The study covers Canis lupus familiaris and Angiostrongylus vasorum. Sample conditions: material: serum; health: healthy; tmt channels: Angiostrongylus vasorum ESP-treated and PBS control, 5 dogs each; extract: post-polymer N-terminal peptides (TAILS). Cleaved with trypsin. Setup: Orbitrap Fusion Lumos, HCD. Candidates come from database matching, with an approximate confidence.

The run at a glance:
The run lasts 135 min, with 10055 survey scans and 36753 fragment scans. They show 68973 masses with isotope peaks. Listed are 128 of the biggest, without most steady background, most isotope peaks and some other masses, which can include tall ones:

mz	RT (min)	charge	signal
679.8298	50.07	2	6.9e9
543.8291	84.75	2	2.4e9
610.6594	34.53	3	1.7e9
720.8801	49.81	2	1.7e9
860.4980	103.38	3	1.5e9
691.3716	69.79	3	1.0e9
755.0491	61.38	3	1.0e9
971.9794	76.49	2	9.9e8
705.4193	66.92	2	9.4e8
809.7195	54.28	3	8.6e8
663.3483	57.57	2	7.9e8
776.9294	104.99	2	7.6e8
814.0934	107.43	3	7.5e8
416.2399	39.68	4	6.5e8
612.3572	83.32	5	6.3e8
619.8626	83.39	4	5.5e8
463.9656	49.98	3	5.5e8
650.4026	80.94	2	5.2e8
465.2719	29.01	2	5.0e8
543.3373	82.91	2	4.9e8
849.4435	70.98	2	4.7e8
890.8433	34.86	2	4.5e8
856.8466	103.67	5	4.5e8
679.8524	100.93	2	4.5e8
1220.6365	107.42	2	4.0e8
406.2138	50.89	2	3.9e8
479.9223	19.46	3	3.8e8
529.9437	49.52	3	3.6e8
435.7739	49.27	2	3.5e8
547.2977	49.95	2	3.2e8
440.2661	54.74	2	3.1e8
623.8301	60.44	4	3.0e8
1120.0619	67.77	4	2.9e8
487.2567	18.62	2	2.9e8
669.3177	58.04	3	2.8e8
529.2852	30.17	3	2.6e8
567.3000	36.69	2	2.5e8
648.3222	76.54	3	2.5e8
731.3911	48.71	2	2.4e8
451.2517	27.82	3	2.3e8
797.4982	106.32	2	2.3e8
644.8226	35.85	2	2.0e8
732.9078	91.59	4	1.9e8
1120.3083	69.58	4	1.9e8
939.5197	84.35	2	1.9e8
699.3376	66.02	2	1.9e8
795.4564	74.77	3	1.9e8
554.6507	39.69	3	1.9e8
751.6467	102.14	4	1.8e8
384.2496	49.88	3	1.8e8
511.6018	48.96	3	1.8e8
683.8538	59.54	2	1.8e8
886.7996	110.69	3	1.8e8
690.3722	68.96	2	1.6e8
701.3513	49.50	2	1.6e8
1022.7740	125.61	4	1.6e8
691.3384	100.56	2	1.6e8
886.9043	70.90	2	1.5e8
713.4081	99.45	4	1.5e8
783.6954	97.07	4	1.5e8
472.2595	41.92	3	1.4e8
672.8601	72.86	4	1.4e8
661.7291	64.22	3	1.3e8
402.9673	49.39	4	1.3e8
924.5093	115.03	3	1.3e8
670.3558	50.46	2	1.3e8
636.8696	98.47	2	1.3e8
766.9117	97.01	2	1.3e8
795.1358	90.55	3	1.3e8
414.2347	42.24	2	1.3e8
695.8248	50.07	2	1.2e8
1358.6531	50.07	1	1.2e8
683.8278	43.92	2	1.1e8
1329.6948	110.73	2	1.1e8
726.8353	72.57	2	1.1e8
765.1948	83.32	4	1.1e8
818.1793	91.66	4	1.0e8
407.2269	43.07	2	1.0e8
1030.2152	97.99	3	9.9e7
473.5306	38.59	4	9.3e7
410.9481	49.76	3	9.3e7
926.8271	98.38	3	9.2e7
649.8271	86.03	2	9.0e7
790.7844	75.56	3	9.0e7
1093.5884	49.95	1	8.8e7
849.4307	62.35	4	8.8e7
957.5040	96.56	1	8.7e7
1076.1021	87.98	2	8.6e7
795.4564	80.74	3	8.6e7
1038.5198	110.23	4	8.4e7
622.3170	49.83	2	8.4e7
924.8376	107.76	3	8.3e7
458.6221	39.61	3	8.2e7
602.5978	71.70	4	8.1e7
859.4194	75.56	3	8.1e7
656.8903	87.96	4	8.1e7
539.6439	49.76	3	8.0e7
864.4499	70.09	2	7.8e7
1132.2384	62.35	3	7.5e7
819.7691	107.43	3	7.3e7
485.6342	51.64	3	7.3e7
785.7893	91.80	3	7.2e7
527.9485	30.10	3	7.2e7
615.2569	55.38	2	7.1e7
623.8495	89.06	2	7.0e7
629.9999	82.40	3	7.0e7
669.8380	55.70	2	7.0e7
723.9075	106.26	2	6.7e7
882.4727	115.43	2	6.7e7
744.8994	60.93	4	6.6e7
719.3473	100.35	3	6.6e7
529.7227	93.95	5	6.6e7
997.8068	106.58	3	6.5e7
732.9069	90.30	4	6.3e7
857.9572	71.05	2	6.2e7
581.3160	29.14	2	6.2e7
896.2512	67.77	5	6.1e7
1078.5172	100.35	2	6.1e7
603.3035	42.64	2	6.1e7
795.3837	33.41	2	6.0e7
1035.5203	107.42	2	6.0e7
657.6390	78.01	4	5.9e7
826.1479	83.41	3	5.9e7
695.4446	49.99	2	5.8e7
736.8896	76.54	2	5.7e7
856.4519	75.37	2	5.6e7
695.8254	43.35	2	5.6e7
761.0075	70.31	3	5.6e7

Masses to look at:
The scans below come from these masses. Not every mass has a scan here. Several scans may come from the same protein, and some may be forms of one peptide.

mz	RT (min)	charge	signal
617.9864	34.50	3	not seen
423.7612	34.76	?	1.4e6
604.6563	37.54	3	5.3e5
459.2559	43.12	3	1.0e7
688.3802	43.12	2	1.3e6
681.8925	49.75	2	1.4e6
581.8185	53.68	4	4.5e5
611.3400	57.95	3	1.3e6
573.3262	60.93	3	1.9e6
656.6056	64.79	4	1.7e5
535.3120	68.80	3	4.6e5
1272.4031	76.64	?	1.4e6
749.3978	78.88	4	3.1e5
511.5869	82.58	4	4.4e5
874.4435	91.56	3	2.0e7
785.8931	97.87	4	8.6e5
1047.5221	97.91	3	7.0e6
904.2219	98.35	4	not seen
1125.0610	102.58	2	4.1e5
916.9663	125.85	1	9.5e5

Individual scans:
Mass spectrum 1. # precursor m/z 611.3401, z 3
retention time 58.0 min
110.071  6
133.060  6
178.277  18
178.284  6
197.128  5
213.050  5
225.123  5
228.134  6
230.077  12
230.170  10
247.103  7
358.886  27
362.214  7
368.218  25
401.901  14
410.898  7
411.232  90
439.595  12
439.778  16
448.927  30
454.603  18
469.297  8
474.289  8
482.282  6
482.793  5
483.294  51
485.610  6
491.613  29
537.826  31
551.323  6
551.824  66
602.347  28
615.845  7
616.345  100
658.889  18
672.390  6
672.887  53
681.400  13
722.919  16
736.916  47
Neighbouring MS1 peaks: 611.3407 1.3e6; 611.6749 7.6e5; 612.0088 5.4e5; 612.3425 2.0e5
Candidate: (+229.16)-SGFK(+229.16)SHELQLNN
Confidence: almost certain, 99%
Protein: C4a anaphylatoxin (LOC481722, A0A8P0PB17, Canis lupus)
Matched peaks: 133.060 (y1 +N), 247.103 (y2 +N), 439.778 (b4 2+), 483.294 (b5 2+ +S), 551.824 (b6 2+ +H), 616.345 (b7 2+ +E), 672.887 (b8 2+ +L), 736.916 (b9 2+ +Q), 230.077 (y2-NH3), 474.289 (b5-H2O 2+), 228.134 (int(LN)), 110.071 (Imm-H), 230.170 (cleaved tag)

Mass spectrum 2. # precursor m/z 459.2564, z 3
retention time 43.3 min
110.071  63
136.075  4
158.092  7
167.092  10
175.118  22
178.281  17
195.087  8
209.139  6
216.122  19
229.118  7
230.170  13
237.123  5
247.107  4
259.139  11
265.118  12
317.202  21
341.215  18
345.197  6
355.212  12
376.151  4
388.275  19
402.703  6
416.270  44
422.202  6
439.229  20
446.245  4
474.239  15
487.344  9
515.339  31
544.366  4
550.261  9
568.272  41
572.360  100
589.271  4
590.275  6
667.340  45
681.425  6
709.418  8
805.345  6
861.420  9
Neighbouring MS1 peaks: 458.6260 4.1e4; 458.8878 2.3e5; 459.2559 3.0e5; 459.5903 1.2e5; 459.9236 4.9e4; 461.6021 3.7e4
Candidate: (+229.16)-SVVGHVEYTR
Confidence: almost certain, 99%
Protein: C4a anaphylatoxin (LOC481722, A0A8P0PB17, Canis lupus)
Matched peaks: 175.118 (y1 +R), 439.229 (y3 +YT), 568.272 (y4 +E), 667.340 (y5 +V), 402.703 (y6 2+ +H), 861.420 (y7 +G), 317.202 (b1 +(+229.16)-S), 416.270 (b2 +V), 515.339 (b3 +V), 572.360 (b4 +G), 709.418 (b5 +H), 355.212 (b5 2+), 158.092 (y1-NH3), 259.139 (y2-NH3), 422.202 (y3-NH3), 550.261 (y4-H2O), 388.275 (a2), 487.344 (a3), 544.366 (a4), 681.425 (a5), 167.092 (int(GH-CO)), 195.087 (int(GH)), 229.118 (int(VE)), 237.123 (int(YT-CO)), 247.107 (int(YT-H2O)), 265.118 (int(YT)), 110.071 (Imm-H), 136.075 (Imm-Y), 230.170 (cleaved tag)

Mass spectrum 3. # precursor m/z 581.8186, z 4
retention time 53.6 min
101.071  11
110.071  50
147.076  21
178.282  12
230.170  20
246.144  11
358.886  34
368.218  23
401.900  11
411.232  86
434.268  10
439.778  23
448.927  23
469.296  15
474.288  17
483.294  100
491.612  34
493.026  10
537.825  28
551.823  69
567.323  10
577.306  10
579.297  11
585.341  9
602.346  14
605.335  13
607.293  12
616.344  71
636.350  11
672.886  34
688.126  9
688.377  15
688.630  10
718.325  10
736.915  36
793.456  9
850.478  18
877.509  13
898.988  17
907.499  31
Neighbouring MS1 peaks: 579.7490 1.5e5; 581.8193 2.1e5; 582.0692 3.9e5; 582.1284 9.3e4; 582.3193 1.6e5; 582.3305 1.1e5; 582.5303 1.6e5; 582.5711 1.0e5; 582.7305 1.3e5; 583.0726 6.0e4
Compared with scan 1, the neutral mass is about 492.25 Da heavier. Recurring here: scan 1's b4 2+, b5 2+, b6 2+, b7 2+, b8 2+ and b9 2+.
Candidate: (+229.16)-SGFK(+229.16)SHELQLNNHQVQ
Confidence: almost certain, 99%
Protein: C4a anaphylatoxin (LOC481722, A0A8P0PB17, Canis lupus)
Matched peaks: 147.076 (y1 +Q), 246.144 (y2 +V), 439.778 (b4 2+), 483.294 (b5 2+ +S), 551.823 (b6 2+ +H), 368.218 (b6 3+), 616.344 (b7 2+ +E), 411.232 (b7 3+), 672.886 (b8 2+ +L), 448.927 (b8 3+), 736.915 (b9 2+ +Q), 491.612 (b9 3+), 793.456 (b10 2+ +L), 850.478 (b11 2+ +N), 567.323 (b11 3+), 907.499 (b12 2+ +N), 605.335 (b12 3+), 474.288 (b5-H2O 2+), 898.988 (b12-NH3 2+), 101.071 (Imm-Q), 110.071 (Imm-H), 230.170 (cleaved tag)

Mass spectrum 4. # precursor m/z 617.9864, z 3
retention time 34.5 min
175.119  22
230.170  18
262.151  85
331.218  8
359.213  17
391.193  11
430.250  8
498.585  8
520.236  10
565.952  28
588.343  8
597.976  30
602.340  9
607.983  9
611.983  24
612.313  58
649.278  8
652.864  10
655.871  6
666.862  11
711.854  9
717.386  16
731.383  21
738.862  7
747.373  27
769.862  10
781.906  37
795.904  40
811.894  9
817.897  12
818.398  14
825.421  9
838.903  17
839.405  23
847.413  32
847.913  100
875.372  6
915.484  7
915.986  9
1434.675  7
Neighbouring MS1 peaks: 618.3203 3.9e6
Candidate: (+229.16)-EAPK(+229.16)APEEEESR plus a sodium ion in place of a proton (+21.982 Da), site not determined
Confidence: highly likely, 90%
Protein: C4a anaphylatoxin (LOC481722, A0A8P0PB17, Canis lupus)
Matched peaks: 175.119 (y1 +R), 262.151 (y2 +S), 391.193 (y3 +E), 520.236 (y4 +E), 649.278 (y5 +E), 711.854 (y10 2+), 747.373 (y11 2+ +A), 498.585 (y11 3+), 359.213 (b1 +(+229.16)-E), 430.250 (b2 +A), 602.340 (b7 2+), 666.862 (b8 2+ +E), 731.383 (b9 2+ +E), 795.904 (b10 2+ +E), 738.862 (y11-NH3 2+), 331.218 (a1), 611.983 (p-H2O 3+), 612.313 (p-NH3 3+), 230.170 (cleaved tag)

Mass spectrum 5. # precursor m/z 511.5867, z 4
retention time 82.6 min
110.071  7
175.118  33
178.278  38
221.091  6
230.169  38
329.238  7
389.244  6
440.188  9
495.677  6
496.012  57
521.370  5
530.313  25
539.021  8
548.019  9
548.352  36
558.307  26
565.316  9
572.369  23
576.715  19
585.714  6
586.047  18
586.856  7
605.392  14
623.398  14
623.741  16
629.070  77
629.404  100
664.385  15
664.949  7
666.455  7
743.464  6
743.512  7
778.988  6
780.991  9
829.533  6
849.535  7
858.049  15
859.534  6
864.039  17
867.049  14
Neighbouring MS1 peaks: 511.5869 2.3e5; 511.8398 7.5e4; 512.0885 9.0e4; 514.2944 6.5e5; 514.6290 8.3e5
Candidate: (+229.16)-VGGN(+0.98)SK(+229.16)GILK(+229.16)ILR
Confidence: almost certain, 98%
Protein: C4a anaphylatoxin (LOC481722, A0A8P0PB17, Canis lupus)
Matched peaks: 175.118 (y1 +R), 521.370 (y7 2+), 743.512 (y9 2+ +SK(+229.16)), 496.012 (y9 3+), 829.533 (y11 2+ +GN(+0.98)), 858.049 (y12 2+ +G), 572.369 (y12 3+), 329.238 (b1 +(+229.16)-V), 558.307 (b4 +GGN(+0.98)), 530.313 (b7 2+ +SK(+229.16)G), 586.856 (b8 2+ +I), 548.352 (b10 3+ +LK(+229.16)), 586.047 (b11 3+ +I), 623.741 (b12 3+ +L), 849.535 (y12-NH3 2+), 230.169 (cleaved tag)

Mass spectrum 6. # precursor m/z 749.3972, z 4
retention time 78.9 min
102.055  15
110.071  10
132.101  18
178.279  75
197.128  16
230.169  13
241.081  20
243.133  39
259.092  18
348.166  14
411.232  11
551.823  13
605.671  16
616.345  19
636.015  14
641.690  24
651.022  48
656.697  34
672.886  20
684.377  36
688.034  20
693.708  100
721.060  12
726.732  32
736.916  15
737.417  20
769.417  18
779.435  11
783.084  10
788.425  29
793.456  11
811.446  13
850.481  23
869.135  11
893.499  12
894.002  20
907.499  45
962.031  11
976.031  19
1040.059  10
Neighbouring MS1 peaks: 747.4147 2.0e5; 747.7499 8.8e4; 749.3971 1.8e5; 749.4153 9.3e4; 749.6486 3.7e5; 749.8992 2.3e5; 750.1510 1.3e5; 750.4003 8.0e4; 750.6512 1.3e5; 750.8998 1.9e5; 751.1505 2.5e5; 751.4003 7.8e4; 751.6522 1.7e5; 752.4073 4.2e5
Against scan 3, the neutral mass is about 670.31 Da heavier. Recurring here: that scan's b6 2+, b7 2+, b7 3+, b8 2+, b9 2+, b10 2+, b11 2+ and b12 2+.
Candidate: (+229.16)-SGFK(+229.16)SHELQLNNHQVQGLEEEL
Confidence: almost certain, 99%
Protein: C4a anaphylatoxin (LOC481722, A0A8P0PB17, Canis lupus)
Matched peaks: 132.101 (y1 +L), 551.823 (b6 2+), 616.345 (b7 2+ +E), 411.232 (b7 3+), 672.886 (b8 2+ +L), 736.916 (b9 2+ +Q), 793.456 (b10 2+ +L), 850.481 (b11 2+ +N), 907.499 (b12 2+ +N), 976.031 (b13 2+ +H), 651.022 (b13 3+), 1040.059 (b14 2+ +Q), 693.708 (b14 3+), 726.732 (b15 3+ +V), 769.417 (b16 3+ +Q), 788.425 (b17 3+ +G), 869.135 (b19 3+ +LE), 243.133 (y2-H2O), 241.081 (int(EE-H2O)), 259.092 (int(EE)), 102.055 (Imm-E), 110.071 (Imm-H), 230.169 (cleaved tag), 737.417 (b9 2+ 13C)

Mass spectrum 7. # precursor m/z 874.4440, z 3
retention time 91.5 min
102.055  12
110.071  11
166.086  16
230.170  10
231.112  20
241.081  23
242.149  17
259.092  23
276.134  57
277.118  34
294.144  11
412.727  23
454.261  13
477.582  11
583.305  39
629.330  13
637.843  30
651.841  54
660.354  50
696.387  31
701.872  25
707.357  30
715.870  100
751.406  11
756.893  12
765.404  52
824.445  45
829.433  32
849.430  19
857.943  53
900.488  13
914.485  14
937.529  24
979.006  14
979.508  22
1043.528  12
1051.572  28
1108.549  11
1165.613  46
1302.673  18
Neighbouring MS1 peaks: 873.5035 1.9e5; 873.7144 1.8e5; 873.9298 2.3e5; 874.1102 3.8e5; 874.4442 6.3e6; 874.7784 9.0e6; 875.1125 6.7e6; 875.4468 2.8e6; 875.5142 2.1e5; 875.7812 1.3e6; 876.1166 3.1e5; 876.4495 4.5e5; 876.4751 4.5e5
Candidate: (+229.16)-SHELQLNNHQVQGLEEELQF
Confidence: almost certain, 99%
Protein: C4a anaphylatoxin (LOC481722, A0A8P0PB17, Canis lupus)
Matched peaks: 166.086 (y1 +F), 294.144 (y2 +Q), 454.261 (b2 +(+229.16)-SH), 583.305 (b3 +E), 696.387 (b4 +L), 824.445 (b5 +Q), 412.727 (b5 2+), 937.529 (b6 +L), 1051.572 (b7 +N), 1165.613 (b8 +N), 1302.673 (b9 +H), 651.841 (b9 2+), 715.870 (b10 2+ +Q), 765.404 (b11 2+ +V), 829.433 (b12 2+ +Q), 857.943 (b13 2+ +G), 914.485 (b14 2+ +L), 979.006 (b15 2+ +E), 1043.528 (b16 2+ +E), 276.134 (y2-H2O), 277.118 (y2-NH3), 707.357 (b10-NH3 2+), 756.893 (b11-NH3 2+), 849.430 (b13-NH3 2+), 241.081 (int(EE-H2O)), 242.149 (int(LQ)), 259.092 (int(EE)), 102.055 (Imm-E), 110.071 (Imm-H), 230.170 (cleaved tag), 979.508 (b15 2+ 13C)

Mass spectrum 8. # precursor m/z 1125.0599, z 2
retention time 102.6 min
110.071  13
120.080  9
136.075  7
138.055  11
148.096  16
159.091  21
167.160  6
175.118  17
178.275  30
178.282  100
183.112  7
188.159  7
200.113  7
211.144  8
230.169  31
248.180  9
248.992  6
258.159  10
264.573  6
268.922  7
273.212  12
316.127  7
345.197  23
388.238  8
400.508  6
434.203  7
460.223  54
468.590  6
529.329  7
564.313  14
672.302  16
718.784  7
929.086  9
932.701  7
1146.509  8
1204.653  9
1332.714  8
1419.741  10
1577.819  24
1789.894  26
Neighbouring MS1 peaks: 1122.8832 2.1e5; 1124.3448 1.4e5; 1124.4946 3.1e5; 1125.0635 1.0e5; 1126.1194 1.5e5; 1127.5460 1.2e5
Candidate: (+229.16)-DDPDASSQTVTPLELFER
Confidence: almost certain, 99%
Protein: C4a anaphylatoxin (LOC481722, A0A8P0PB17, Canis lupus)
Matched peaks: 175.118 (y1 +R), 564.313 (y4 +LFE), 1204.653 (y10), 1332.714 (y11 +Q), 1419.741 (y12 +S), 1577.819 (y14 +AS), 1789.894 (y16 +PD), 345.197 (b1 +(+229.16)-D), 460.223 (b2 +D), 672.302 (b4 +PD), 1146.509 (b9), 434.203 (y3-NH3), 120.080 (Imm-F), 230.169 (cleaved tag)

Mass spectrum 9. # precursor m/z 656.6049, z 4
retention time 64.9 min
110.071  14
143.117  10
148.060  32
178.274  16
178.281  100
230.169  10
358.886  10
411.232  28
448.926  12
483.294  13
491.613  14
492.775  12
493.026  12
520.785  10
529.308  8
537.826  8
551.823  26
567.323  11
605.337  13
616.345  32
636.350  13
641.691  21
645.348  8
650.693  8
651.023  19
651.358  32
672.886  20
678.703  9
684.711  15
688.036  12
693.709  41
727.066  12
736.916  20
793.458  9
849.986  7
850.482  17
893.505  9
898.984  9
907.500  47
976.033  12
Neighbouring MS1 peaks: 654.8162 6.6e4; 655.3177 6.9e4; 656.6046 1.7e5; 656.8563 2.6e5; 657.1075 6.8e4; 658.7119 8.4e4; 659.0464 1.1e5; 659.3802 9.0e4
Against scan 3, this peptide measures about 299.15 Da heavier. Shared peaks include scan 3's b8 3+, b9 2+, b9 3+, b10 2+, b11 2+, b11 3+, b12 2+ and b12 3+.
Candidate: (+229.16)-SGFK(+229.16)SHELQLNNHQVQGLE
Confidence: almost certain, 99%
Protein: C4a anaphylatoxin (LOC481722, A0A8P0PB17, Canis lupus)
Matched peaks: 148.060 (y1 +E), 483.294 (b5 2+), 551.823 (b6 2+ +H), 616.345 (b7 2+ +E), 411.232 (b7 3+), 672.886 (b8 2+ +L), 448.926 (b8 3+), 736.916 (b9 2+ +Q), 491.613 (b9 3+), 793.458 (b10 2+ +L), 529.308 (b10 3+), 850.482 (b11 2+ +N), 567.323 (b11 3+), 907.500 (b12 2+ +N), 605.337 (b12 3+), 976.033 (b13 2+ +H), 651.023 (b13 3+), 693.709 (b14 3+ +Q), 898.984 (b12-NH3 2+), 110.071 (Imm-H), 230.169 (cleaved tag), 651.358 (b13 3+ 13C)

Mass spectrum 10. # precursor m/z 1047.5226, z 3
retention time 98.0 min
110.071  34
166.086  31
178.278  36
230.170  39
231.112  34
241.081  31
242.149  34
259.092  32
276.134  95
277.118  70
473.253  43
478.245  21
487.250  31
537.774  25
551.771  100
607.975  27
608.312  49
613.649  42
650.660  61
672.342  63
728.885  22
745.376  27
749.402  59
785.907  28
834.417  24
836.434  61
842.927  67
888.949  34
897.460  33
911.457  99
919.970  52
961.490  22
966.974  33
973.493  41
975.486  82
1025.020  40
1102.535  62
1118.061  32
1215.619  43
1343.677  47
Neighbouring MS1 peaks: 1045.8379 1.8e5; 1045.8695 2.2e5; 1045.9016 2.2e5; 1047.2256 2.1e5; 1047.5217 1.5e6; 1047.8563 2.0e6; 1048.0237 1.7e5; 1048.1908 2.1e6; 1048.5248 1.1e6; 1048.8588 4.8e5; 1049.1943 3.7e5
Against scan 7, the neutral mass is about 519.24 Da heavier. Shared peaks include that scan's y1. Shifted by that mass, divided by the ion's charge: that scan's b2 to 973.493 (b6 here), b3 to 1102.535 (b7 here), b4 to 1215.619 (b8 here), b5 to 1343.677 (b9 here), b5 2+ to 672.342 (b9 2+ here).
Candidate: (+229.16)-SGFK(+100.02)SHELQLNNHQVQGLEEELQF
Confidence: highly likely, 90%
Protein: C4a anaphylatoxin (LOC481722, A0A8P0PB17, Canis lupus)
Matched peaks: 166.086 (y1 +F), 749.402 (b4), 836.434 (b5 +S), 973.493 (b6 +H), 487.250 (b6 2+), 1102.535 (b7 +E), 551.771 (b7 2+), 1215.619 (b8 +L), 608.312 (b8 2+), 1343.677 (b9 +Q), 672.342 (b9 2+), 728.885 (b10 2+ +L), 785.907 (b11 2+ +N), 842.927 (b12 2+ +N), 911.457 (b13 2+ +H), 975.486 (b14 2+ +Q), 1025.020 (b15 2+ +V), 276.134 (y2-H2O), 277.118 (y2-NH3), 478.245 (b6-H2O 2+), 834.417 (b12-NH3 2+), 966.974 (b14-NH3 2+), 241.081 (int(EE-H2O)), 242.149 (int(LQ)), 259.092 (int(EE)), 110.071 (Imm-H), 230.170 (cleaved tag)

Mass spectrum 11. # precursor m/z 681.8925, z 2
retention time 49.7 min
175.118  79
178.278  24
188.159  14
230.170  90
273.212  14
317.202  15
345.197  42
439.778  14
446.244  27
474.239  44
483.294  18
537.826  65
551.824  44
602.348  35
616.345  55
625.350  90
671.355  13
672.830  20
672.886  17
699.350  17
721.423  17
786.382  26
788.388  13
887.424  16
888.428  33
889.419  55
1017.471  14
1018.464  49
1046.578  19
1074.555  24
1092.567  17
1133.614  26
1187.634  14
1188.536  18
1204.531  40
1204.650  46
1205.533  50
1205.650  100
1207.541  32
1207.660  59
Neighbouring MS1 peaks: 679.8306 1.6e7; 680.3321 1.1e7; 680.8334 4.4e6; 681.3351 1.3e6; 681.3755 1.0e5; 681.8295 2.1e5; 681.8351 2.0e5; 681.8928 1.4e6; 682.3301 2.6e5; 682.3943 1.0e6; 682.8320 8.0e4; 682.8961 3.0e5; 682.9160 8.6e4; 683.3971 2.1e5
Against scan 1, the neutral mass is about 469.23 Da lighter. Shared peaks include scan 1's b4 2+, b5 2+, b6 2+ and b7 2+.
Candidate: (+229.16)-SGFK(+229.16)SHEL
Confidence: more likely than not, 75%
Protein: C4a anaphylatoxin (LOC481722, A0A8P0PB17, Canis lupus), if the peptide is right
Matched peaks: 1046.578 (y7), 317.202 (b1 +(+229.16)-S), 439.778 (b4 2+ +GFK(+229.16)), 483.294 (b5 2+ +S), 551.824 (b6 2+ +H), 616.345 (b7 2+ +E), 672.886 (p-H2O 2+), 230.170 (cleaved tag)

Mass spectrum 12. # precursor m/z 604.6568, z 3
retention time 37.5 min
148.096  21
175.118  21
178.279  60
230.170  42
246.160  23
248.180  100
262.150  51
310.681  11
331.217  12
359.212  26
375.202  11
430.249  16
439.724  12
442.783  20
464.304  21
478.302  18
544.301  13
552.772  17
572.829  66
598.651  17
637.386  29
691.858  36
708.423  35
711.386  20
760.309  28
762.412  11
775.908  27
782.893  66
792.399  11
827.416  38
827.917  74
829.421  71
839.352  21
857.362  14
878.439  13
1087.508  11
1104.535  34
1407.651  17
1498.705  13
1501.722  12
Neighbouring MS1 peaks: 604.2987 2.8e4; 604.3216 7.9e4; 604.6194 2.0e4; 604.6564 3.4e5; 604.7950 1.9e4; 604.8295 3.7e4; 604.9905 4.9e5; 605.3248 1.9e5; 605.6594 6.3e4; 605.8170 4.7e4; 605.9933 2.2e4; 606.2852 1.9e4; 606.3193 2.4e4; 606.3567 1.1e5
Candidate: (+229.16)-EAPK(+229.16)APEE(-18.01)EESR
Confidence: less likely, 30%
Alternatives: (+229.16)-EAPK(+229.16)APE(-18.01)EEESR - less likely, 30%; (+229.16)-EAPK(+229.16)APEEE(-18.01)ESR - less likely, 30%
Protein: C4a anaphylatoxin (LOC481722, A0A8P0PB17, Canis lupus)
Matched peaks for the leading candidate: 175.118 (y1 +R), 262.150 (y2 +S), 760.309 (y6), 857.362 (y7 +P), 691.858 (y10 2+ +PK(+229.16)A), 359.212 (b1 +(+229.16)-E), 430.249 (b2 +A), 442.783 (b4 2+ +PK(+229.16)), 478.302 (b5 2+ +A), 711.386 (b9 2+), 775.908 (b10 2+ +E), 839.352 (y7-H2O), 331.217 (a1), 598.651 (p-H2O 3+), 230.170 (cleaved tag)

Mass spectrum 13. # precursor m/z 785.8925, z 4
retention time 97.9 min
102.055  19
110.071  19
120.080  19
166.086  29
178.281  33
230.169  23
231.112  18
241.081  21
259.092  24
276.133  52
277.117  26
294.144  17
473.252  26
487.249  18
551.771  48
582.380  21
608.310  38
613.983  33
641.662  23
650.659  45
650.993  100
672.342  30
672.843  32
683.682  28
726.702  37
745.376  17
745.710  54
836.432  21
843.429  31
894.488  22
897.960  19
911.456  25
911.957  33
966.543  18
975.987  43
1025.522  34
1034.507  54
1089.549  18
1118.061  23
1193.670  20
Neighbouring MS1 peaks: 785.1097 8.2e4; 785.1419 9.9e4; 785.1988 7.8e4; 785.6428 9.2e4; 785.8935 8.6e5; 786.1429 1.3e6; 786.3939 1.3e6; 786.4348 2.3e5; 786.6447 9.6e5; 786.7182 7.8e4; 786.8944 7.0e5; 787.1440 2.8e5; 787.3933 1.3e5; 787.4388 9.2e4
Candidate: (+229.16)-SGFK(+100.02)SHELQLNNHQVQGLEEELQF
Confidence: about even, 40%
Protein: C4a anaphylatoxin (LOC481722, A0A8P0PB17, Canis lupus), if the peptide is right
Matched peaks: 166.086 (y1 +F), 294.144 (y2 +Q), 836.432 (b5), 487.249 (b6 2+ +H), 551.771 (b7 2+ +E), 608.310 (b8 2+ +L), 672.342 (b9 2+ +Q), 911.456 (b13 2+), 650.659 (b14 3+ +Q), 683.682 (b15 3+ +V), 745.376 (b17 3+ +QG), 276.133 (y2-H2O), 277.117 (y2-NH3), 102.055 (Imm-E), 110.071 (Imm-H), 120.080 (Imm-F), 230.169 (cleaved tag), 650.993 (b14 3+ 13C), 672.843 (b9 2+ 13C), 911.957 (b13 2+ 13C)

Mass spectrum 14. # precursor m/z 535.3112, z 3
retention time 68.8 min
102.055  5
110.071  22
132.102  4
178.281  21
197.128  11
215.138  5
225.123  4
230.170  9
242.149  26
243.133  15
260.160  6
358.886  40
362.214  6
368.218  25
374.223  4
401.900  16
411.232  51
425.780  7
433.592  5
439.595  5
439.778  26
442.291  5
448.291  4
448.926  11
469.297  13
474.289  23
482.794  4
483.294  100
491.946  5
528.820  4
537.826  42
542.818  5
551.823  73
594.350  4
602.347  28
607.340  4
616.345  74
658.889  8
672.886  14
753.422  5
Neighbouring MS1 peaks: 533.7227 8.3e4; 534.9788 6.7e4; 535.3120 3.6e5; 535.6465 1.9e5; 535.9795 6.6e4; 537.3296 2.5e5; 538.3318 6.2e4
Compared with scan 1, the neutral mass is about 228.09 Da lighter. Recurring here: that scan's b4 2+, b5 2+, b6 2+, b7 2+ and b8 2+.
Candidate: (+229.16)-SGFK(+229.16)SHELQL
Confidence: almost certain, 99%
Protein: C4a anaphylatoxin (LOC481722, A0A8P0PB17, Canis lupus)
Matched peaks: 132.102 (y1 +L), 260.160 (y2 +Q), 374.223 (b2 +(+229.16)-SG), 439.778 (b4 2+ +FK(+229.16)), 483.294 (b5 2+ +S), 551.823 (b6 2+ +H), 616.345 (b7 2+ +E), 672.886 (b8 2+ +L), 242.149 (y2-H2O), 243.133 (y2-NH3), 474.289 (b5-H2O 2+), 542.818 (b6-H2O 2+), 607.340 (b7-H2O 2+), 102.055 (Imm-E), 110.071 (Imm-H), 230.170 (cleaved tag)

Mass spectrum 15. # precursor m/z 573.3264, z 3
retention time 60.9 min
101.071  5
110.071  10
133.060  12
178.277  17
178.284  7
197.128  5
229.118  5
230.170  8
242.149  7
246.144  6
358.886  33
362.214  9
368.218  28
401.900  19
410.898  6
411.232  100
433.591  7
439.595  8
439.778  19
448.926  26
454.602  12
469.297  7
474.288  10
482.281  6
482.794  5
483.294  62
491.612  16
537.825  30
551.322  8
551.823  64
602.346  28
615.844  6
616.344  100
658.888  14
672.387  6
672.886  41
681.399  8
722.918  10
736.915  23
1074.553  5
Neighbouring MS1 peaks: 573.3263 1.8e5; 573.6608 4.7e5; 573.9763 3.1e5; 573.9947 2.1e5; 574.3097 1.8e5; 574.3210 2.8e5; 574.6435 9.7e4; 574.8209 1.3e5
Against scan 1, this peptide measures about 114.04 Da lighter. The peaks in common include that scan's b4 2+, b5 2+, b6 2+, b7 2+, b8 2+, b9 2+ and y1.
Candidate: (+229.16)-SGFK(+229.16)SHELQLN
Confidence: almost certain, 98%
Protein: C4a anaphylatoxin (LOC481722, A0A8P0PB17, Canis lupus)
Matched peaks: 133.060 (y1 +N), 246.144 (y2 +L), 439.778 (b4 2+), 483.294 (b5 2+ +S), 551.823 (b6 2+ +H), 616.344 (b7 2+ +E), 672.886 (b8 2+ +L), 736.915 (b9 2+ +Q), 229.118 (y2-NH3), 474.288 (b5-H2O 2+), 242.149 (int(LQ)), 101.071 (Imm-Q), 110.071 (Imm-H), 230.170 (cleaved tag)

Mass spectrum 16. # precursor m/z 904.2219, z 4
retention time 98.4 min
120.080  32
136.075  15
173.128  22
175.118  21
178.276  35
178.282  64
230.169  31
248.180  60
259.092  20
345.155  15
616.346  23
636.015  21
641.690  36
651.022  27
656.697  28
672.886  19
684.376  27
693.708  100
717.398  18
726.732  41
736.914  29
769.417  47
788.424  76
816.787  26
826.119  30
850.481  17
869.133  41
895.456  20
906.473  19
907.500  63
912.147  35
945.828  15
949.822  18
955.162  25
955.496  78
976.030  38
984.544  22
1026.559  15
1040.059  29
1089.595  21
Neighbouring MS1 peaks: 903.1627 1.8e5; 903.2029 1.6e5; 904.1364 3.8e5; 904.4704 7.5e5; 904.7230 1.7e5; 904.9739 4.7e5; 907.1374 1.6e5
Compared with scan 6, the neutral mass is about 619.30 Da heavier. The peaks in common include scan 6's b13 2+, b13 3+, b14 2+, b14 3+, b15 3+, b16 3+, b17 3+ and b19 3+.
Candidate: (+229.16)-SGFK(+229.16)SHELQLNNHQVQGLEEELQFSLGS
Confidence: almost certain, 99%
Protein: C4a anaphylatoxin (LOC481722, A0A8P0PB17, Canis lupus)
Matched peaks: 616.346 (b7 2+), 672.886 (b8 2+ +L), 736.914 (b9 2+ +Q), 850.481 (b11 2+ +LN), 907.500 (b12 2+ +N), 976.030 (b13 2+ +H), 651.022 (b13 3+), 1040.059 (b14 2+ +Q), 693.708 (b14 3+), 1089.595 (b15 2+ +V), 726.732 (b15 3+), 769.417 (b16 3+ +Q), 788.424 (b17 3+ +G), 826.119 (b18 3+ +L), 869.133 (b19 3+ +E), 912.147 (b20 3+ +E), 955.162 (b21 3+ +E), 259.092 (int(EE)), 120.080 (Imm-F), 230.169 (cleaved tag), 955.496 (b21 3+ 13C)

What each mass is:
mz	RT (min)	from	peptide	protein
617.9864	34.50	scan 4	(+229.16)-EAPK(+229.16)APEEEESR with a sodium ion in place of a proton (+21.982 Da); the site is not settled	C4a anaphylatoxin (A0A8P0PB17)
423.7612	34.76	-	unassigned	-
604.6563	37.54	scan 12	(+229.16)-EAPK(+229.16)APEE(-18.01)EESR (site uncertain)	C4a anaphylatoxin (A0A8P0PB17)
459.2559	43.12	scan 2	(+229.16)-SVVGHVEYTR	C4a anaphylatoxin (A0A8P0PB17)
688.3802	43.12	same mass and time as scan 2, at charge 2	(+229.16)-SVVGHVEYTR	C4a anaphylatoxin (A0A8P0PB17)
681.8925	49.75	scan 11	(+229.16)-SGFK(+229.16)SHEL (uncertain)	C4a anaphylatoxin (A0A8P0PB17), if the peptide is right
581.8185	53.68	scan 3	(+229.16)-SGFK(+229.16)SHELQLNNHQVQ	C4a anaphylatoxin (A0A8P0PB17)
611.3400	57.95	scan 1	(+229.16)-SGFK(+229.16)SHELQLNN	C4a anaphylatoxin (A0A8P0PB17)
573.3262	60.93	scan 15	(+229.16)-SGFK(+229.16)SHELQLN	C4a anaphylatoxin (A0A8P0PB17)
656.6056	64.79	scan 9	(+229.16)-SGFK(+229.16)SHELQLNNHQVQGLE	C4a anaphylatoxin (A0A8P0PB17)
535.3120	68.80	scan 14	(+229.16)-SGFK(+229.16)SHELQL	C4a anaphylatoxin (A0A8P0PB17)
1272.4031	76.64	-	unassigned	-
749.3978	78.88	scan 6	(+229.16)-SGFK(+229.16)SHELQLNNHQVQGLEEEL	C4a anaphylatoxin (A0A8P0PB17)
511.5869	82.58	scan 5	(+229.16)-VGGN(+0.98)SK(+229.16)GILK(+229.16)ILR	C4a anaphylatoxin (A0A8P0PB17)
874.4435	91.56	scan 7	(+229.16)-SHELQLNNHQVQGLEEELQF	C4a anaphylatoxin (A0A8P0PB17)
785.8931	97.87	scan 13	(+229.16)-SGFK(+100.02)SHELQLNNHQVQGLEEELQF (only a guess)	C4a anaphylatoxin (A0A8P0PB17), if the peptide is right
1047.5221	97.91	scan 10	(+229.16)-SGFK(+100.02)SHELQLNNHQVQGLEEELQF	C4a anaphylatoxin (A0A8P0PB17)
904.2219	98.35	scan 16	(+229.16)-SGFK(+229.16)SHELQLNNHQVQGLEEELQFSLGS	C4a anaphylatoxin (A0A8P0PB17)
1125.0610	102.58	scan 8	(+229.16)-DDPDASSQTVTPLELFER	C4a anaphylatoxin (A0A8P0PB17)
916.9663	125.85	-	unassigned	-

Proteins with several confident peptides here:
- Scans 1, 2, 3, 4, 5, 6, 7, 8, 9, 10, 12, 14, 15 and 16: 13 peptides of C4a anaphylatoxin (LOC481722, A0A8P0PB17, Canis lupus). These scans cover residues 1491-1518, 1524-1536, 1556-1565, 1583-1600 and 1608-1619 of its 1898 residues. Scans 11 and 13 may belong here too.